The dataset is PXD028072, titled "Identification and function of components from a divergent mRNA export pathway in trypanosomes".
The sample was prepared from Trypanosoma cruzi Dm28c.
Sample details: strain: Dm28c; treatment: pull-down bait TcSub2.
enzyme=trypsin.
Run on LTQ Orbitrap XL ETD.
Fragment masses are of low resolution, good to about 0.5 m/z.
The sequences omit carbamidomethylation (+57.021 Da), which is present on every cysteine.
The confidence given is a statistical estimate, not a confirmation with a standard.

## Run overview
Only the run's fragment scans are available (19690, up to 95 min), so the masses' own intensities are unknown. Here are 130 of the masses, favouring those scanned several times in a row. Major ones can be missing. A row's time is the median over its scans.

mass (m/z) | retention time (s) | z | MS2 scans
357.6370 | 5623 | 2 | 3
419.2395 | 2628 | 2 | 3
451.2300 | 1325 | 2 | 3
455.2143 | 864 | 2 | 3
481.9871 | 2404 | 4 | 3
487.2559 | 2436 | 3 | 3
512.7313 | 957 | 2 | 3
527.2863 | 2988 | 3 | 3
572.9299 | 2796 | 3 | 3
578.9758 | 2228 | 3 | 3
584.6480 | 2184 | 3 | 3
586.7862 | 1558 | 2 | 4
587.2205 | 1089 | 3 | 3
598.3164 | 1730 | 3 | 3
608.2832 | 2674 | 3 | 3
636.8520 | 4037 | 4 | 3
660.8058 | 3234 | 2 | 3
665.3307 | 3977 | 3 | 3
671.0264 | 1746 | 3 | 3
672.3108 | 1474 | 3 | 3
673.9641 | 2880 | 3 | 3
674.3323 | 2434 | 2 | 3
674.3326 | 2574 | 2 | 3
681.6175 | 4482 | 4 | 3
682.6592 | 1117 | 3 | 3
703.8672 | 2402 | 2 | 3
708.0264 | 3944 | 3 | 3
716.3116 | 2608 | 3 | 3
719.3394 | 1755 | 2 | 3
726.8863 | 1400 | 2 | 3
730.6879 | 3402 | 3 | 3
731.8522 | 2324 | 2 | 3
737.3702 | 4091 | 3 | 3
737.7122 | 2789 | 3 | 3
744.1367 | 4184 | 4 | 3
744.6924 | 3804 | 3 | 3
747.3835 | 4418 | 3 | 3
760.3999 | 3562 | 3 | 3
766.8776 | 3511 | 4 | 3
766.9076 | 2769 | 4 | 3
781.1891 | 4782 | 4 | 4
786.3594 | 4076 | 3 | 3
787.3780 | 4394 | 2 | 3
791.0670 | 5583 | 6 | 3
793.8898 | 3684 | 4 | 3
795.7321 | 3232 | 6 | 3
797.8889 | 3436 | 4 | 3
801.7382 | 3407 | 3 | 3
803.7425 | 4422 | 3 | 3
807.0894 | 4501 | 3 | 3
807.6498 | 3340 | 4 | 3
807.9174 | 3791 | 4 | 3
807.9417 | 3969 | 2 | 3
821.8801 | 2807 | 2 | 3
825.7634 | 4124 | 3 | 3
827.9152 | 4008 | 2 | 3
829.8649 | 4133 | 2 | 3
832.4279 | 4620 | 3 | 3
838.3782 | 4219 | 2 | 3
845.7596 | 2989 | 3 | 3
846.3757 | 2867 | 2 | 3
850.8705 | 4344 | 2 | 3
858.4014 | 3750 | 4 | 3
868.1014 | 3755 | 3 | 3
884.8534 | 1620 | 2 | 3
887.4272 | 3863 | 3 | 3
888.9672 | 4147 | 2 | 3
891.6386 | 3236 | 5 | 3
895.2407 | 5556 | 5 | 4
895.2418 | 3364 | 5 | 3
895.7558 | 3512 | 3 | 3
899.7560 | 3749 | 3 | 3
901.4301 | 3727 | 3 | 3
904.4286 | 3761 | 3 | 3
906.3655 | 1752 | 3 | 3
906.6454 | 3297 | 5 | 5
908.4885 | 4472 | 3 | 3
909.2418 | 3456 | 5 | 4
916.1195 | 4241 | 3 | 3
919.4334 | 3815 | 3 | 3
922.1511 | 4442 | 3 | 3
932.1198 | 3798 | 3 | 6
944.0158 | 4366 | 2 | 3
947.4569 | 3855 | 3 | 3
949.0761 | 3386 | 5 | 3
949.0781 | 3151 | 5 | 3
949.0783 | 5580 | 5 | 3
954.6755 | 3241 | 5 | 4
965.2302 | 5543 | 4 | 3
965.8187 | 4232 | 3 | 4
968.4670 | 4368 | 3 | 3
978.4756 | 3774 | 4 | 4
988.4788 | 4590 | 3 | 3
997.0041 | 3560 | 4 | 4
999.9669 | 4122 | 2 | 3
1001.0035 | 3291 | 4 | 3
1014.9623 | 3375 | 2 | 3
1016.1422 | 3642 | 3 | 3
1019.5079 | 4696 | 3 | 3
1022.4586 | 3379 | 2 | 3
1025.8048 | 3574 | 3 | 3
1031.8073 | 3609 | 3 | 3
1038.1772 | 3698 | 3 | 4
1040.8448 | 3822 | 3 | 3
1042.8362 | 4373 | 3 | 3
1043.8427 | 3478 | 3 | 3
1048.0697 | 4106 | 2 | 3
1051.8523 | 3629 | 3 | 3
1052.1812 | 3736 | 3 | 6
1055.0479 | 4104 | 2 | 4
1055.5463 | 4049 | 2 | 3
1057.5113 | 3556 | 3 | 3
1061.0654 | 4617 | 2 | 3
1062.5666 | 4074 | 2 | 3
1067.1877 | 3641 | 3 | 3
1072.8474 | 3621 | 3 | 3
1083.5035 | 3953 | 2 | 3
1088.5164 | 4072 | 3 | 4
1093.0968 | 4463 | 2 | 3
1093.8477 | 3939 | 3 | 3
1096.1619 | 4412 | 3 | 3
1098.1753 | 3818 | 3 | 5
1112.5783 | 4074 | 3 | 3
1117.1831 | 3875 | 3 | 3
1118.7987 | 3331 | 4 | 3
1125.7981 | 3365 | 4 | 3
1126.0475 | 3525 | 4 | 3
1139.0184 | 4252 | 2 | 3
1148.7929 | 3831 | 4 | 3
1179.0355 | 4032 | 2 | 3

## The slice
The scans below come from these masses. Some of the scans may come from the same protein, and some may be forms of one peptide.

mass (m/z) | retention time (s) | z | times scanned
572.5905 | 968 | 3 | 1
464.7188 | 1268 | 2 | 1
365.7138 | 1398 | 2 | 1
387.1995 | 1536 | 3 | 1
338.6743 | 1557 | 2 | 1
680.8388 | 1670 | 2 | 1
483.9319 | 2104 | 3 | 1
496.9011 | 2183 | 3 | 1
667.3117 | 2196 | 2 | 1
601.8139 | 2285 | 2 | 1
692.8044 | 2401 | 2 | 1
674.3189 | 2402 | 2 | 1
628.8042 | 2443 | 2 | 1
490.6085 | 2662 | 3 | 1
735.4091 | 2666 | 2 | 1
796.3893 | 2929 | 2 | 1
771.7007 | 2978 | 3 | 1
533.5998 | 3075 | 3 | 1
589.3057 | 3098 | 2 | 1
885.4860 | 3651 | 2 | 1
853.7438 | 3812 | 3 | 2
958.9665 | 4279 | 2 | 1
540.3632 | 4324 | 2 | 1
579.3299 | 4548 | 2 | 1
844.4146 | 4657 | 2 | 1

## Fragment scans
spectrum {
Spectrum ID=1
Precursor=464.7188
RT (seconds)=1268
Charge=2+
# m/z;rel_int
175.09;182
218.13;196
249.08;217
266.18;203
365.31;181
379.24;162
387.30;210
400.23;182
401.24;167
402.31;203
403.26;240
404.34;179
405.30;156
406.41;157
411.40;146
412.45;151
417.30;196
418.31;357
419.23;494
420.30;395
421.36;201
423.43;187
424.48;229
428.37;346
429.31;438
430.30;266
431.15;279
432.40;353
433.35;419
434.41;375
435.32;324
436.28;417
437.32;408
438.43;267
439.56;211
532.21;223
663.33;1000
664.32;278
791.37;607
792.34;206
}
Plausible peptides:
  HQMEVER - fairly high
Source protein: a variant or close relative of Calpain catalytic domain-containing protein (ECC02_003625, A0A7J6YAA1)
Fragment annotation: y1 = 175.09, b2-NH3 = 249.08, b2 = 266.18, b3-H2O = 379.24, y3 = 403.26, y4 = 532.21, y5 = 663.33, y5 13C = 664.32, y6 = 791.37, y6 13C = 792.34

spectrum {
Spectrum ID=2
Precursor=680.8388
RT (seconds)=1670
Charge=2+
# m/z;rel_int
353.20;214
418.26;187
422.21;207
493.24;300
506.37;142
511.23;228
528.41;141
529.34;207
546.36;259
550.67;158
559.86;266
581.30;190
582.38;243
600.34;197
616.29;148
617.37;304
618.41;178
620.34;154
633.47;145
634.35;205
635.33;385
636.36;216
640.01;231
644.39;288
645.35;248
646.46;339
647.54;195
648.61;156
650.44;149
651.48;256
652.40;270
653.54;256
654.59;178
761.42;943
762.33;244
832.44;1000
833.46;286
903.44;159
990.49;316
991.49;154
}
Plausible peptides:
  ELQSAASGAQAAEK - high
Source protein: Heat shock protein (TCDM_01572, V5DQB4)
Fragment annotation: b3-H2O = 353.20, y4 = 418.26, b5-H2O = 511.23, b5 = 529.34, y5 = 546.36, y12++ = 559.86, b6-H2O = 582.38, b6 = 600.34, y6 = 617.37, y8 = 761.42, y8 13C = 762.33, y9 = 832.44, y9 13C = 833.46, y10 = 903.44, y11 = 990.49, y11 13C = 991.49

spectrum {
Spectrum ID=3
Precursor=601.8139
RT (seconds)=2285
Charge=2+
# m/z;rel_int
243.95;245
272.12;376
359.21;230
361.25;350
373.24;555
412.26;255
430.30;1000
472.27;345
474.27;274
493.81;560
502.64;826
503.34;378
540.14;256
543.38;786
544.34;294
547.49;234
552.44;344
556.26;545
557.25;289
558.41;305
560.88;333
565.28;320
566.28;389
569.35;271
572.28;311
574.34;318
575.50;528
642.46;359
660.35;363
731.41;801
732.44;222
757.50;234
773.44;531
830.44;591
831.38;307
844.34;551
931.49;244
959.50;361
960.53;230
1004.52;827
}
Plausible peptides:
  VVCSDVIGTPR - high
Source protein: Protein kinase (TCDM_00502, V5DTI3)
Fragment annotation: y2 = 272.12, b3 = 359.21, y3 = 373.24, y4-H2O = 412.26, y4 = 430.30, y5 = 543.38, y5 13C = 544.34, y10++ = 552.44, y6 = 642.46, b6 = 660.35, y7 = 757.50, b7 = 773.44, b8 = 830.44, b8 13C = 831.38, y8 = 844.34, b9 = 931.49, y9 = 1004.52

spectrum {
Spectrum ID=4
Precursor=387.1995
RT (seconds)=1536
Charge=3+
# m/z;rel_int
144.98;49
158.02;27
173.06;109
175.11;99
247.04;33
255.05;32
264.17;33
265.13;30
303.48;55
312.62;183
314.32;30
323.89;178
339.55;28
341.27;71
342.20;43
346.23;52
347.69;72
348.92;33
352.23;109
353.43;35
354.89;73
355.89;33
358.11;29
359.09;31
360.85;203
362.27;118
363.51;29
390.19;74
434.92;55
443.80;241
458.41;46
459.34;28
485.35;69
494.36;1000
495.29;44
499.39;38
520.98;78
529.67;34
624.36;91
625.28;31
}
Plausible peptides:
  TATYVPHSAGR - high
Source protein: 40S ribosomal protein S5 (TCDM_14216, V5BRX6)
Fragment annotation: b2 = 173.06, y1 = 175.11, y5++ = 264.17, y6++ = 312.62, y7++ = 362.27, y4 = 390.19, y8++ = 443.80, y9++ = 494.36, y6 = 624.36, y6 13C = 625.28

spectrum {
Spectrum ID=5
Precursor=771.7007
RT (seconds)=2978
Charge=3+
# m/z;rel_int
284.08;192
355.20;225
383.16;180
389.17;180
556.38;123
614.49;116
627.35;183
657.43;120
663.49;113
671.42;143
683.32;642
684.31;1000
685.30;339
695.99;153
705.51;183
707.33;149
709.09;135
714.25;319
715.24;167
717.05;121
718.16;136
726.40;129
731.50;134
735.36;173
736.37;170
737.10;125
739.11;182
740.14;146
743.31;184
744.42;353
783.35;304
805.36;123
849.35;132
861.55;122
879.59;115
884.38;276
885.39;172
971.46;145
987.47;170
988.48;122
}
Plausible peptides:
  LAKDEWNENQNSTVGASFFR - fairly high
Source protein: Ras-related protein rab-5 (TCDM_07749, V5D9W7)
Fragment annotation: y4 = 556.38, y5 = 627.35, y6 = 684.31, y6 13C = 685.30, b6 = 743.31, y7 = 783.35, b16++ = 879.59, y8 = 884.38, y8 13C = 885.39, y9 = 971.46, b18-H2O++ = 987.47

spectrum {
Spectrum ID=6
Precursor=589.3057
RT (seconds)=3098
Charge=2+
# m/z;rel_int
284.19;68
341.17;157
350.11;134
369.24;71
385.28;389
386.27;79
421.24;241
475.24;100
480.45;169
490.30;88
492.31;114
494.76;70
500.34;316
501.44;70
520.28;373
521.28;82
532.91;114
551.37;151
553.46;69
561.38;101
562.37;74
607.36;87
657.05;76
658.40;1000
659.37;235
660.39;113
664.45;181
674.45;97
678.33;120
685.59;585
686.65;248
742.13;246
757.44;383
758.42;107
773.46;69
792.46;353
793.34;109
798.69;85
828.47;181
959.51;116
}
Plausible peptides:
  AFMAVSADPLR - high
Source protein: NF-kappa-B-activating protein C-terminal domain-containing protein (TCDM_04963, V5BFD1)
Fragment annotation: b3 = 350.11, y3 = 385.28, y3 13C = 386.27, b4 = 421.24, y9++ = 480.45, a5 = 492.31, y4 = 500.34, y4 13C = 501.44, b5 = 520.28, b5 13C = 521.28, y5-H2O = 553.46, b6 = 607.36, y6 = 658.40, y6 13C = 659.37, b7 = 678.33, y7 = 757.44, y7 13C = 758.42, y8 = 828.47, y9 = 959.51

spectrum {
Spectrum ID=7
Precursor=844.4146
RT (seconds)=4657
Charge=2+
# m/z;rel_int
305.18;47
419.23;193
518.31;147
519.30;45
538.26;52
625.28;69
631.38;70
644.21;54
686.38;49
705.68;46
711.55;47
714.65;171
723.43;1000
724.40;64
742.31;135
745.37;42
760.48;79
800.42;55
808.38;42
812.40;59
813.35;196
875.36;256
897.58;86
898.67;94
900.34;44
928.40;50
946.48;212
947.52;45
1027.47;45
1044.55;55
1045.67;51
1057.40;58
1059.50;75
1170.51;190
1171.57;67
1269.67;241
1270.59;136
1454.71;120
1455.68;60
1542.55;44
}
Plausible peptides:
  [Formyl]-TLPECLADEIVNASK - medium
  T[Formyl]LPECLADEIVNASK - very low
Source protein: 40S ribosomal protein S5 (TCDM_14216, V5BRX6)
Fragment annotation (best match): y3 = 305.18, y4 = 419.23, y5 = 518.31, y5 13C = 519.30, y6 = 631.38, y13++ = 723.43, b6 = 742.31, y7 = 760.48, b7 = 813.35, y8 = 875.36, a8 = 900.34, b8 = 928.40, y9 = 946.48, y9 13C = 947.52, b9 = 1057.40, y10 = 1059.50, b10 = 1170.51, b10 13C = 1171.57, b11 = 1269.67, b11 13C = 1270.59, b13 = 1454.71, b13 13C = 1455.68

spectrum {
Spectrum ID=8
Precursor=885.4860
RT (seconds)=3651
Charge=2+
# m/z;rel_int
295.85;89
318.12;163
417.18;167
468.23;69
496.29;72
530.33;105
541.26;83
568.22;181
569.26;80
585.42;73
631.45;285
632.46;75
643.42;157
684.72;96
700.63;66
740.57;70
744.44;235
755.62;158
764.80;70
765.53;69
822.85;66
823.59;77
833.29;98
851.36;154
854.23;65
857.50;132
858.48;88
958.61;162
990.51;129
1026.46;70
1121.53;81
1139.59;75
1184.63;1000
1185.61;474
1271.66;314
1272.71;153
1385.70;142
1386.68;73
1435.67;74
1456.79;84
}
Plausible peptides:
  ELAANSPETIITLVGNK - high
Source protein: Ras-related protein rab-5 (TCDM_07749, V5D9W7)
Fragment annotation: y3 = 318.12, y4 = 417.18, y5 = 530.33, b6-H2O = 568.22, y6 = 631.45, y6 13C = 632.46, y7 = 744.44, y15-H2O++ = 755.62, y8 = 857.50, y8 13C = 858.48, y9 = 958.61, b10 = 1026.46, b11-H2O = 1121.53, b11 = 1139.59, y11 = 1184.63, y11 13C = 1185.61, y12 = 1271.66, y12 13C = 1272.71, y13 = 1385.70, y13 13C = 1386.68, b14-NH3 = 1435.67, y14 = 1456.79

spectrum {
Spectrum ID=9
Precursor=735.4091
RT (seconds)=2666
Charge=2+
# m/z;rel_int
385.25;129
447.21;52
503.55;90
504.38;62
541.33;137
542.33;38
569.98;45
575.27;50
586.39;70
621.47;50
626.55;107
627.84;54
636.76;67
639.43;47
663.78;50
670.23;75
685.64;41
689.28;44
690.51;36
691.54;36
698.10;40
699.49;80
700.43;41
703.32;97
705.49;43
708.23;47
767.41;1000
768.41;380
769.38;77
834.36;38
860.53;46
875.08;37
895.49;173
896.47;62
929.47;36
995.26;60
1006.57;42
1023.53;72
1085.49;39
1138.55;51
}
Plausible peptides:
  AFLDQKPEGVPLR - high
Source protein: Calpain catalytic domain-containing protein (ECC02_003625, A0A7J6YAA1)
Fragment annotation: y3 = 385.25, b4 = 447.21, y9-H2O++ = 503.55, y5 = 541.33, y5 13C = 542.33, b5 = 575.27, y11++ = 626.55, b6 = 703.32, y7 = 767.41, y7 13C = 768.41, y8 = 895.49, y8 13C = 896.47, b8 = 929.47, y9-NH3 = 1006.57, y9 = 1023.53, b10 = 1085.49, y10 = 1138.55

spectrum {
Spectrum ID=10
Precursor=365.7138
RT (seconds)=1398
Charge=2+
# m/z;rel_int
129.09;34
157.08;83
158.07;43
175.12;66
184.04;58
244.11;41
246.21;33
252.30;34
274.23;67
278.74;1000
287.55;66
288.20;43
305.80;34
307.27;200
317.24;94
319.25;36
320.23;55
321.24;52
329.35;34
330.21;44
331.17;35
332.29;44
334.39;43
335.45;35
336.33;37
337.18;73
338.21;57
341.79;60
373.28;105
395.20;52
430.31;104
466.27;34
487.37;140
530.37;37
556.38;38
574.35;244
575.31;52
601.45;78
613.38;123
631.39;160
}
Plausible peptides:
  VGSGGVVR - high
Source protein: 40S ribosomal protein S5 (TCDM_14216, V5BRX6)
Fragment annotation: a2 = 129.09, b2 = 157.08, y1 = 175.12, b3 = 244.11, y2 = 274.23, y6-H2O++ = 278.74, y7-H2O++ = 307.27, a5 = 330.21, y3 = 373.28, y4 = 430.31, y5 = 487.37, y6 = 574.35, y6 13C = 575.31, y7-H2O = 613.38, y7 = 631.39

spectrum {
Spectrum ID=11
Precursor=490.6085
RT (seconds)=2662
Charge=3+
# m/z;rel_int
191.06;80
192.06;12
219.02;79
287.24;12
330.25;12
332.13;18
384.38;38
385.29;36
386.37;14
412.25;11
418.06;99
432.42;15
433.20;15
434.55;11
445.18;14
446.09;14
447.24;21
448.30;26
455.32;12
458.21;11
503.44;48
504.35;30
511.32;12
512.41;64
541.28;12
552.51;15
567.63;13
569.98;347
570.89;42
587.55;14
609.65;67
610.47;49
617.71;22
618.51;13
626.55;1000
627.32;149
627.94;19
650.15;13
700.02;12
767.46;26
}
The same neutral mass as scan 9, in a different charge state and at about the same time. Recurring here: scan 9's b4, y7 and y11++.
Plausible peptides:
  AFLDQKPEGVPLR - high
Source protein: Calpain catalytic domain-containing protein (ECC02_003625, A0A7J6YAA1)
Fragment annotation: a2 = 191.06, b2 = 219.02, y7++ = 384.38, y11+++ = 418.06, b4 = 447.24, y8++ = 448.30, y9-H2O++ = 503.44, y9++ = 512.41, y10++ = 569.98, y11++ = 626.55, y7 = 767.46

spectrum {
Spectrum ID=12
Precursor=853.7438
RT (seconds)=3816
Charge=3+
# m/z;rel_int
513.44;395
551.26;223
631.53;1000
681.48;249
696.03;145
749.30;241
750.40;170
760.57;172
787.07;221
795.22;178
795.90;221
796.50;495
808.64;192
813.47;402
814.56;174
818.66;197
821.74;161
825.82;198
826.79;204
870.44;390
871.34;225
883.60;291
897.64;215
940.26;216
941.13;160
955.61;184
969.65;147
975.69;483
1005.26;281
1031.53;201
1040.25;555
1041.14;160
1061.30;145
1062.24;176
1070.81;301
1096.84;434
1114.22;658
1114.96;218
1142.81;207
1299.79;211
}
Plausible peptides:
  RGEIGYDAESVAAAEAVGYVMSGTR - fairly high
Source protein: NF-kappa-B-activating protein C-terminal domain-containing protein (TCDM_04963, V5BFD1)
Fragment annotation: b5 = 513.44, y5 = 551.26, b14++ = 696.03, b15++ = 760.57, b16-H2O++ = 787.07, b16++ = 795.90, y7 = 813.47, y7 13C = 814.56, y8 = 870.44, y8 13C = 871.34, b19++ = 955.61, y9 = 969.65, b20++ = 1005.26, y10 = 1040.25, y10 13C = 1041.14, b21++ = 1070.81, b22++ = 1114.22, b23++ = 1142.81

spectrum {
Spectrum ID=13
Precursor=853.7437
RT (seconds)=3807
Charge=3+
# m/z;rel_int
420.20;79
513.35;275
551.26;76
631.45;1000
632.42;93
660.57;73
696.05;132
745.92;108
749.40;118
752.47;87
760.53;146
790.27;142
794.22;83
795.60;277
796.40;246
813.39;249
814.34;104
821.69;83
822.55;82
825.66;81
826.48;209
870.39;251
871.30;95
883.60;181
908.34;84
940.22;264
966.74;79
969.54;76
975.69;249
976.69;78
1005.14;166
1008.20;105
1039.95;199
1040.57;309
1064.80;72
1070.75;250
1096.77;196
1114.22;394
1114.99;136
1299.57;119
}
Same precursor as scan 12 and at about the same time. Shared peaks include scan 12's b20++, b21++, b22++, y5, y7, y8, y9 and y10.
Plausible peptides:
  RGEIGYDAESVAAAEAVGYVMSGTR - fairly high
Source protein: NF-kappa-B-activating protein C-terminal domain-containing protein (TCDM_04963, V5BFD1)
Fragment annotation: y4 = 420.20, b5 = 513.35, y5 = 551.26, b13++ = 660.57, b14++ = 696.05, b15++ = 760.53, y7 = 813.39, y7 13C = 814.34, y8 = 870.39, y8 13C = 871.30, y9 = 969.54, b20++ = 1005.14, y10 = 1040.57, b21++ = 1070.75, b22++ = 1114.22

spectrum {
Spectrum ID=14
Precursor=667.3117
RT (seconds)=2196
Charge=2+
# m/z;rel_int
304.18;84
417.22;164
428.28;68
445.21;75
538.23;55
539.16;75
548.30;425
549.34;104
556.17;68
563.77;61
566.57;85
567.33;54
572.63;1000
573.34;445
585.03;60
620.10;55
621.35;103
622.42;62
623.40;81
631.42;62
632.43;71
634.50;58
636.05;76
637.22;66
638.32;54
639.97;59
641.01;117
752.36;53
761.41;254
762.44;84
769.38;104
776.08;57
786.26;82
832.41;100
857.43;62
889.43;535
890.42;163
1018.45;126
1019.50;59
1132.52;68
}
Plausible peptides:
  SNNEGANVMLER - high
Source protein: NF-kappa-B-activating protein C-terminal domain-containing protein (TCDM_04963, V5BFD1)
Fragment annotation: y2 = 304.18, y3 = 417.22, y4 = 548.30, y4 13C = 549.34, b6-NH3 = 556.17, b6 = 573.34, y6 = 761.41, y6 13C = 762.44, b8-NH3 = 769.38, b8 = 786.26, y7 = 832.41, y8 = 889.43, y8 13C = 890.42, y9 = 1018.45, y9 13C = 1019.50, y10 = 1132.52

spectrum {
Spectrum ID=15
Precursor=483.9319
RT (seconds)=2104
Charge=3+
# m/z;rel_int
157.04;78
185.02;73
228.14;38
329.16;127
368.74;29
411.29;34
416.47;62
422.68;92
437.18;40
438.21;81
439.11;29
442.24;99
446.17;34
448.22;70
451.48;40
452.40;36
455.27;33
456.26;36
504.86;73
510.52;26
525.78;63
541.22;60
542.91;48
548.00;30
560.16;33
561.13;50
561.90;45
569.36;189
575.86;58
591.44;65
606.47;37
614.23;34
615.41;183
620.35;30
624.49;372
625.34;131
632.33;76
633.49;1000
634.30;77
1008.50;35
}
Plausible peptides:
  AIQELHGSTALGPR - fairly high
Source protein: Polyadenylate-binding protein (TCDM_00069, V5DUJ1)
Fragment annotation: b2 = 185.02, y3 = 329.16, y12+++ = 422.68, y4 or b4 = 442.24, y9++ = 448.22, y11++ = 569.36, y6 = 614.23, y12-H2O++ = 624.49, y12++ = 633.49

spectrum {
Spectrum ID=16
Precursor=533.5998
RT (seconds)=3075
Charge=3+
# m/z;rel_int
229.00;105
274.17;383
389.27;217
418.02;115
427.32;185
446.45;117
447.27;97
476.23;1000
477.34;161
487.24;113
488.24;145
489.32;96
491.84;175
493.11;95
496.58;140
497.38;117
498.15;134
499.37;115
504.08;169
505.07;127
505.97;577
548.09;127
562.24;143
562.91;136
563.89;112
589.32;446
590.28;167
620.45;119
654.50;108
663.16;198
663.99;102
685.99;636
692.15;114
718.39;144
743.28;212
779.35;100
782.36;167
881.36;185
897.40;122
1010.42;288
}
Plausible peptides:
  LDMLHGDVELSDVR - high
Source protein: Uncharacterized protein (ECC02_003810, A0A7J6Y8U9)
Fragment annotation: b2 = 229.00, y2 = 274.17, y3 = 389.27, y4 = 476.23, y4 13C = 477.34, b9++ = 505.97, b10++ = 562.24, y5 = 589.32, y5 13C = 590.28, y11++ = 620.45, b12-H2O++ = 654.50, b12++ = 663.16, y12++ = 685.99, y6 = 718.39, y13++ = 743.28, b7 = 782.36, b8 = 881.36, b9 = 1010.42

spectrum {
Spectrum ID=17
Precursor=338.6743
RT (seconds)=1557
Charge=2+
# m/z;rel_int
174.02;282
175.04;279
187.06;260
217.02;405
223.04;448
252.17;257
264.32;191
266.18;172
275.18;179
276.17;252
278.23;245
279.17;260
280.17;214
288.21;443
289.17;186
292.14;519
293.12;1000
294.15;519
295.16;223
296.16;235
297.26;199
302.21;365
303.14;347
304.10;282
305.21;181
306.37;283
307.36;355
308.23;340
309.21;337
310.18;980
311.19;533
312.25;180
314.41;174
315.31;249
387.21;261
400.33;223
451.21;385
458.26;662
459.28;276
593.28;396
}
Plausible peptides: no reliable match

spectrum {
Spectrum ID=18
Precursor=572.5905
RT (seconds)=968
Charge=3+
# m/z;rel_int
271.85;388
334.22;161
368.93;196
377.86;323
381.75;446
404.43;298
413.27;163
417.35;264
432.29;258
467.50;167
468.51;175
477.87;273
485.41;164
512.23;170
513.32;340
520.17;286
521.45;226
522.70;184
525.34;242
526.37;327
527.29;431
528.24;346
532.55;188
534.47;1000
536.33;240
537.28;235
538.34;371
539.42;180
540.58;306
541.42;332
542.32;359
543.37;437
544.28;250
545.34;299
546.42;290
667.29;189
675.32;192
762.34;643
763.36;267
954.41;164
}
Plausible peptides:
  DRHEESAESDQKER - high
Source protein: NF-kappa-B-activating protein C-terminal domain-containing protein (TCDM_04963, V5BFD1)
Fragment annotation: b5++ = 334.22, b6++ = 377.86, y6++ = 381.75, b7++ = 413.27, y3 = 432.29, b8++ = 477.87, b9-H2O++ = 512.23, b4-H2O = 520.17, b9++ = 521.45, y9++ = 525.34, y13+++ = 534.47, b4 = 538.34, b4 13C = 539.42, b5 = 667.29, y5 = 675.32, y6 = 762.34, y6 13C = 763.36, b8 = 954.41

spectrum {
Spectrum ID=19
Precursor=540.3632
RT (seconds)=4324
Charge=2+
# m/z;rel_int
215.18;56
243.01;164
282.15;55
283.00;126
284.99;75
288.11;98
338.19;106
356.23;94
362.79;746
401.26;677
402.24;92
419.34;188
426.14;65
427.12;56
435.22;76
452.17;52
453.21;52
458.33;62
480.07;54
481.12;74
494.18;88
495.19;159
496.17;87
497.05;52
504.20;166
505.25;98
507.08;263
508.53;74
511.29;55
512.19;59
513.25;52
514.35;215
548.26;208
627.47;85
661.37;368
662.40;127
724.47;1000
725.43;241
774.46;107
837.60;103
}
Plausible peptides:
  ELLPLILLR - high
Source protein: Dihydroxyacetone phosphate acyltransferase (TCDM_03538, V5DJS7)
Fragment annotation: a2 = 215.18, b2 = 243.01, y2 = 288.11, b3-H2O = 338.19, b3 = 356.23, y6++ = 362.79, y3 = 401.26, y3 13C = 402.24, y7++ = 419.34, b4-H2O = 435.22, b4 = 453.21, y4 = 514.35, b5-H2O = 548.26, y5 = 627.47, b6-H2O = 661.37, b6-H2O 13C = 662.40, y6 = 724.47, y6 13C = 725.43, b7-H2O = 774.46, y7 = 837.60

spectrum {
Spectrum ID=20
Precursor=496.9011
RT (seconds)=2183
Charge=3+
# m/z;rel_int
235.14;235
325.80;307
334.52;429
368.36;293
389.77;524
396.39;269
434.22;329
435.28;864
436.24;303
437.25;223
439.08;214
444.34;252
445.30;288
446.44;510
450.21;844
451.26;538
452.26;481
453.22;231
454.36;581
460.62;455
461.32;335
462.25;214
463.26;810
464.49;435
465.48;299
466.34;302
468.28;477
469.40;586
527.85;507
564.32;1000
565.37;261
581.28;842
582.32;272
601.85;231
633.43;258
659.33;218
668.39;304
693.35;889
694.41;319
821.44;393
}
Plausible peptides:
  HPSQMSQEEFLR - high
Source protein: NF-kappa-B-activating protein C-terminal domain-containing protein (TCDM_04963, V5BFD1)
Fragment annotation: b2 = 235.14, b6++ = 334.52, y3 = 435.28, y3 13C = 436.24, b4 = 450.21, b8++ = 463.26, b9++ = 527.85, y4 = 564.32, y4 13C = 565.37, b5 = 581.28, b5 13C = 582.32, b6 = 668.39, y5 = 693.35, y5 13C = 694.41, y6 = 821.44

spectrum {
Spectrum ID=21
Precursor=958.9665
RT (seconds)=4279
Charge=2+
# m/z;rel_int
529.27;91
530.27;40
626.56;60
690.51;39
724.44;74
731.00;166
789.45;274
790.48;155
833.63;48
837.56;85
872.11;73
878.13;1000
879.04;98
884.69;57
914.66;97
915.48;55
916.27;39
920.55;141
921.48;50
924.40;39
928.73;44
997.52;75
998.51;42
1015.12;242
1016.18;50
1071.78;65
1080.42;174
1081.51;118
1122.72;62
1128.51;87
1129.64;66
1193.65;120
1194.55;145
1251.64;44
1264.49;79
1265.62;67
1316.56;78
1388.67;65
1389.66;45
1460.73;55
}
Plausible peptides:
  DLLDPVALCMPYPGAER - fairly high
Source protein: Protein kinase (TCDM_00502, V5DTI3)
Fragment annotation: y5 = 529.27, y5 13C = 530.27, b7 = 724.44, y13++ = 731.00, y7 = 789.45, y7 13C = 790.48, b8 = 837.56, y8 = 920.55, y8 13C = 921.48, b9 = 997.52, b9 13C = 998.51, y9 = 1080.42, y9 13C = 1081.51, b10 = 1128.51, b10 13C = 1129.64, y10 = 1193.65, y11 = 1264.49, y11 13C = 1265.62, b12 = 1388.67, b12 13C = 1389.66, y13 = 1460.73

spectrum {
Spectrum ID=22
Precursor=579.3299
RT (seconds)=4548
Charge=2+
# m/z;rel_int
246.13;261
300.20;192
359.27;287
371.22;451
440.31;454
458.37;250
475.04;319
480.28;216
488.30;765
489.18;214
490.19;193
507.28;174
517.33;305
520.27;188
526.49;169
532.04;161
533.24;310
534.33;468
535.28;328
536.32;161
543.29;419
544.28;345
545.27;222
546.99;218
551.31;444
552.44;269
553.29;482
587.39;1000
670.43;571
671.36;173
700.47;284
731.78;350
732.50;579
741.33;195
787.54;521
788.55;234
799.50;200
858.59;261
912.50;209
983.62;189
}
Plausible peptides:
  [Formyl]-SALASLVEIAR - medium
  S[Formyl]ALASLVEIAR - very low
Source protein: NF-kappa-B-activating protein C-terminal domain-containing protein (TCDM_04963, V5BFD1)
Fragment annotation (best match): y2 = 246.13, b3 = 300.20, y3 = 359.27, b4 = 371.22, b5 = 458.37, y4 = 488.30, y4 13C = 489.18, b6-H2O = 553.29, y5 = 587.39, b7 = 670.43, b7 13C = 671.36, y6 = 700.47, y7 = 787.54, y7 13C = 788.55, b8 = 799.50, y8 = 858.59, b9 = 912.50, b10 = 983.62

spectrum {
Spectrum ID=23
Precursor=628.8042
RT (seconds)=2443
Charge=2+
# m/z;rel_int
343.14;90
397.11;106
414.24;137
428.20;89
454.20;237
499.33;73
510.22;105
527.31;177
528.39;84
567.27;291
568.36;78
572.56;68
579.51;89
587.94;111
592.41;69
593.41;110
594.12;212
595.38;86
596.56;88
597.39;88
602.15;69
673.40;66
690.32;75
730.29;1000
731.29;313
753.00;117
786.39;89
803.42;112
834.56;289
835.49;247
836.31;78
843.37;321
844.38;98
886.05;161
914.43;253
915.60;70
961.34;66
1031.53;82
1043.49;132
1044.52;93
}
Plausible peptides:
  VNEAIYLM[Oxidation]CK - high
Source protein: 40S ribosomal protein S5 (TCDM_14216, V5BRX6)
Fragment annotation: b3 = 343.14, b4-NH3 = 397.11, b4 = 414.24, y3 = 454.20, a5 = 499.33, b5-NH3 = 510.22, b5 = 527.31, b5 13C = 528.39, y4 = 567.27, y4 13C = 568.36, y9++ = 579.51, b6-NH3 = 673.40, b6 = 690.32, y5 = 730.29, y5 13C = 731.29, b7-NH3 = 786.39, b7 = 803.42, y6 = 843.37, y6 13C = 844.38, y7 = 914.43, y7 13C = 915.60, y8 = 1043.49, y8 13C = 1044.52

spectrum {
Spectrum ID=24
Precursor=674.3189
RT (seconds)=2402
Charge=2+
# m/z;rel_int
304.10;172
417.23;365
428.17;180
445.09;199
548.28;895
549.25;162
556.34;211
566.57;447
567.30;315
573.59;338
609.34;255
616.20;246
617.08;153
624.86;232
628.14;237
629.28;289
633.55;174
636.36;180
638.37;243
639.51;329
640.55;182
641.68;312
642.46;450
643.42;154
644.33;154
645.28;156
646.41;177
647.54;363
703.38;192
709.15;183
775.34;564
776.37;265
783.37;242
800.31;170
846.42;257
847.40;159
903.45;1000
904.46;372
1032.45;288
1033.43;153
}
Plausible peptides:
  SNNEGANIMLER - high
Source protein: a variant or close relative of NF-kappa-B-activating protein C-terminal domain-containing protein (TCDM_04963, V5BFD1)
Fragment annotation: y2 = 304.10, y3 = 417.23, b4-NH3 = 428.17, b4 = 445.09, y4 = 548.28, y4 13C = 549.25, y6 = 775.34, y6 13C = 776.37, b8-NH3 = 783.37, b8 = 800.31, y7 = 846.42, y7 13C = 847.40, y8 = 903.45, y8 13C = 904.46, y9 = 1032.45, y9 13C = 1033.43

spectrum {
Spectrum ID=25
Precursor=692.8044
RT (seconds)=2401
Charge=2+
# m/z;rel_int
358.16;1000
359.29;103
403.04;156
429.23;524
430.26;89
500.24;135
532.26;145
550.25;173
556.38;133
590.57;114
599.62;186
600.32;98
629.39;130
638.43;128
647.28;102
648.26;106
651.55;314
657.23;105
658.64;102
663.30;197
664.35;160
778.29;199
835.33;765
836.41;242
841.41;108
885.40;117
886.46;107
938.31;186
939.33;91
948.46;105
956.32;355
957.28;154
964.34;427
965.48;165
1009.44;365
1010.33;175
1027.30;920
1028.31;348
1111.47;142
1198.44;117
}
Plausible peptides:
  DASFEGDYAAPNK - high
Source protein: NF-kappa-B-activating protein C-terminal domain-containing protein (TCDM_04963, V5BFD1)
Fragment annotation: y3 = 358.16, y3 13C = 359.29, b4-H2O = 403.04, y4 = 429.23, y4 13C = 430.26, y5 = 500.24, b5-H2O = 532.26, b5 = 550.25, y10++ = 556.38, y6 = 663.30, y7 = 778.29, y8 = 835.33, y8 13C = 836.41, b8 = 885.40, b9-H2O = 938.31, b9-H2O 13C = 939.33, b9 = 956.32, b9 13C = 957.28, y9 = 964.34, y9 13C = 965.48, b10-H2O = 1009.44, b10-H2O 13C = 1010.33, b10 = 1027.30, b10 13C = 1028.31, y10 = 1111.47, y11 = 1198.44

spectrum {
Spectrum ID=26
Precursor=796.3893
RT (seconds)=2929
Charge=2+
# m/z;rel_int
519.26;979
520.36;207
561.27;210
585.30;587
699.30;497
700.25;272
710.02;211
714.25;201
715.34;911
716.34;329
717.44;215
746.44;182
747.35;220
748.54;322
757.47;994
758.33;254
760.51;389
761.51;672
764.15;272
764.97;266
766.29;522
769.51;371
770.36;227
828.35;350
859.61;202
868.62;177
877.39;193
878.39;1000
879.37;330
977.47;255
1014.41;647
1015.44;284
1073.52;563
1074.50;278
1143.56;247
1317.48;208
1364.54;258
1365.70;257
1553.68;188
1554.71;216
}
Plausible peptides:
  ATYLEWENPNVQK - high
Source protein: Uncharacterized protein (ECC02_003810, A0A7J6Y8U9)
Fragment annotation: y5 = 585.30, y6 = 699.30, y6 13C = 700.25, y7 = 828.35, y8 = 1014.41, y8 13C = 1015.44, y9 = 1143.56, b11 = 1317.48

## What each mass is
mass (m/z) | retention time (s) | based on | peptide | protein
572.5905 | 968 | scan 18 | DRHEESAESDQKER | NF-kappa-B-activating protein C-terminal domain-containing protein (V5BFD1)
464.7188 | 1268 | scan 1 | HQMEVER | a variant or close relative of Calpain catalytic domain-containing protein (A0A7J6YAA1)
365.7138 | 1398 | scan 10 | VGSGGVVR | 40S ribosomal protein S5 (V5BRX6)
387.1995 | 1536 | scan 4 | TATYVPHSAGR | 40S ribosomal protein S5 (V5BRX6)
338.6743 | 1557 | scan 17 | unlabelled | -
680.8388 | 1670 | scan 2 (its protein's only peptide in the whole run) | ELQSAASGAQAAEK | Heat shock protein (V5DQB4) (rests on one peptide)
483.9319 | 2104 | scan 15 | AIQELHGSTALGPR | Polyadenylate-binding protein (V5DUJ1)
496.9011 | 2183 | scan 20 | HPSQMSQEEFLR | NF-kappa-B-activating protein C-terminal domain-containing protein (V5BFD1)
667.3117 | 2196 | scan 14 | SNNEGANVMLER | NF-kappa-B-activating protein C-terminal domain-containing protein (V5BFD1)
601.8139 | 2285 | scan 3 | VVCSDVIGTPR | Protein kinase (V5DTI3)
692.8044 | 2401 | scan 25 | DASFEGDYAAPNK | NF-kappa-B-activating protein C-terminal domain-containing protein (V5BFD1)
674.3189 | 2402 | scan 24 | SNNEGANIMLER | a variant or close relative of NF-kappa-B-activating protein C-terminal domain-containing protein (V5BFD1)
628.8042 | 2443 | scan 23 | VNEAIYLM[Oxidation]CK | 40S ribosomal protein S5 (V5BRX6)
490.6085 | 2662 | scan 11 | AFLDQKPEGVPLR | Calpain catalytic domain-containing protein (A0A7J6YAA1)
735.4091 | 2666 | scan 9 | AFLDQKPEGVPLR | Calpain catalytic domain-containing protein (A0A7J6YAA1)
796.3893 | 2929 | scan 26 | ATYLEWENPNVQK | Uncharacterized protein (A0A7J6Y8U9)
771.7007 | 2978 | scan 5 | LAKDEWNENQNSTVGASFFR | Ras-related protein rab-5 (V5D9W7)
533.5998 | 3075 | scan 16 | LDMLHGDVELSDVR | Uncharacterized protein (A0A7J6Y8U9)
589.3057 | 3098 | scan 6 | AFMAVSADPLR | NF-kappa-B-activating protein C-terminal domain-containing protein (V5BFD1)
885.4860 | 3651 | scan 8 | ELAANSPETIITLVGNK | Ras-related protein rab-5 (V5D9W7)
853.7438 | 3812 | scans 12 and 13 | RGEIGYDAESVAAAEAVGYVMSGTR | NF-kappa-B-activating protein C-terminal domain-containing protein (V5BFD1)
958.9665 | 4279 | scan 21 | DLLDPVALCMPYPGAER | Protein kinase (V5DTI3)
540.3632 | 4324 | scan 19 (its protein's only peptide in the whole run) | ELLPLILLR | Dihydroxyacetone phosphate acyltransferase (V5DJS7) (rests on one peptide)
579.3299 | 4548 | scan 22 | [Formyl]-SALASLVEIAR (site uncertain) | NF-kappa-B-activating protein C-terminal domain-containing protein (V5BFD1)
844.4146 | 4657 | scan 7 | [Formyl]-TLPECLADEIVNASK (site uncertain) | 40S ribosomal protein S5 (V5BRX6)

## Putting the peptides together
- Scans 1, 9 and 11: 2 peptides of Calpain catalytic domain-containing protein (ECC02_003625, A0A7J6YAA1) or of its close relatives.
- Scans 3 and 21: 2 peptides of Protein kinase (TCDM_00502, V5DTI3). These scans cover residues 202-218 and 224-234 of its 628 residues.
- Scans 4, 7, 10 and 23: 4 peptides of 40S ribosomal protein S5 (TCDM_14216, V5BRX6). These scans cover residues 31-41, 114-121, 133-142 and 154-168 of its 190 residues.
- Scans 5 and 8: 2 peptides of Ras-related protein rab-5 (TCDM_07749, V5D9W7). These scans cover residues 30-49 and 107-123 of its 200 residues.
- Scans 6, 12, 13, 14, 18, 20, 22, 24 and 25: 8 peptides of NF-kappa-B-activating protein C-terminal domain-containing protein (TCDM_04963, V5BFD1) or of its close relatives.
- Scans 16 and 26: 2 peptides of Uncharacterized protein (ECC02_003810, A0A7J6Y8U9). These scans cover residues 125-138 and 171-183 of its 219 residues.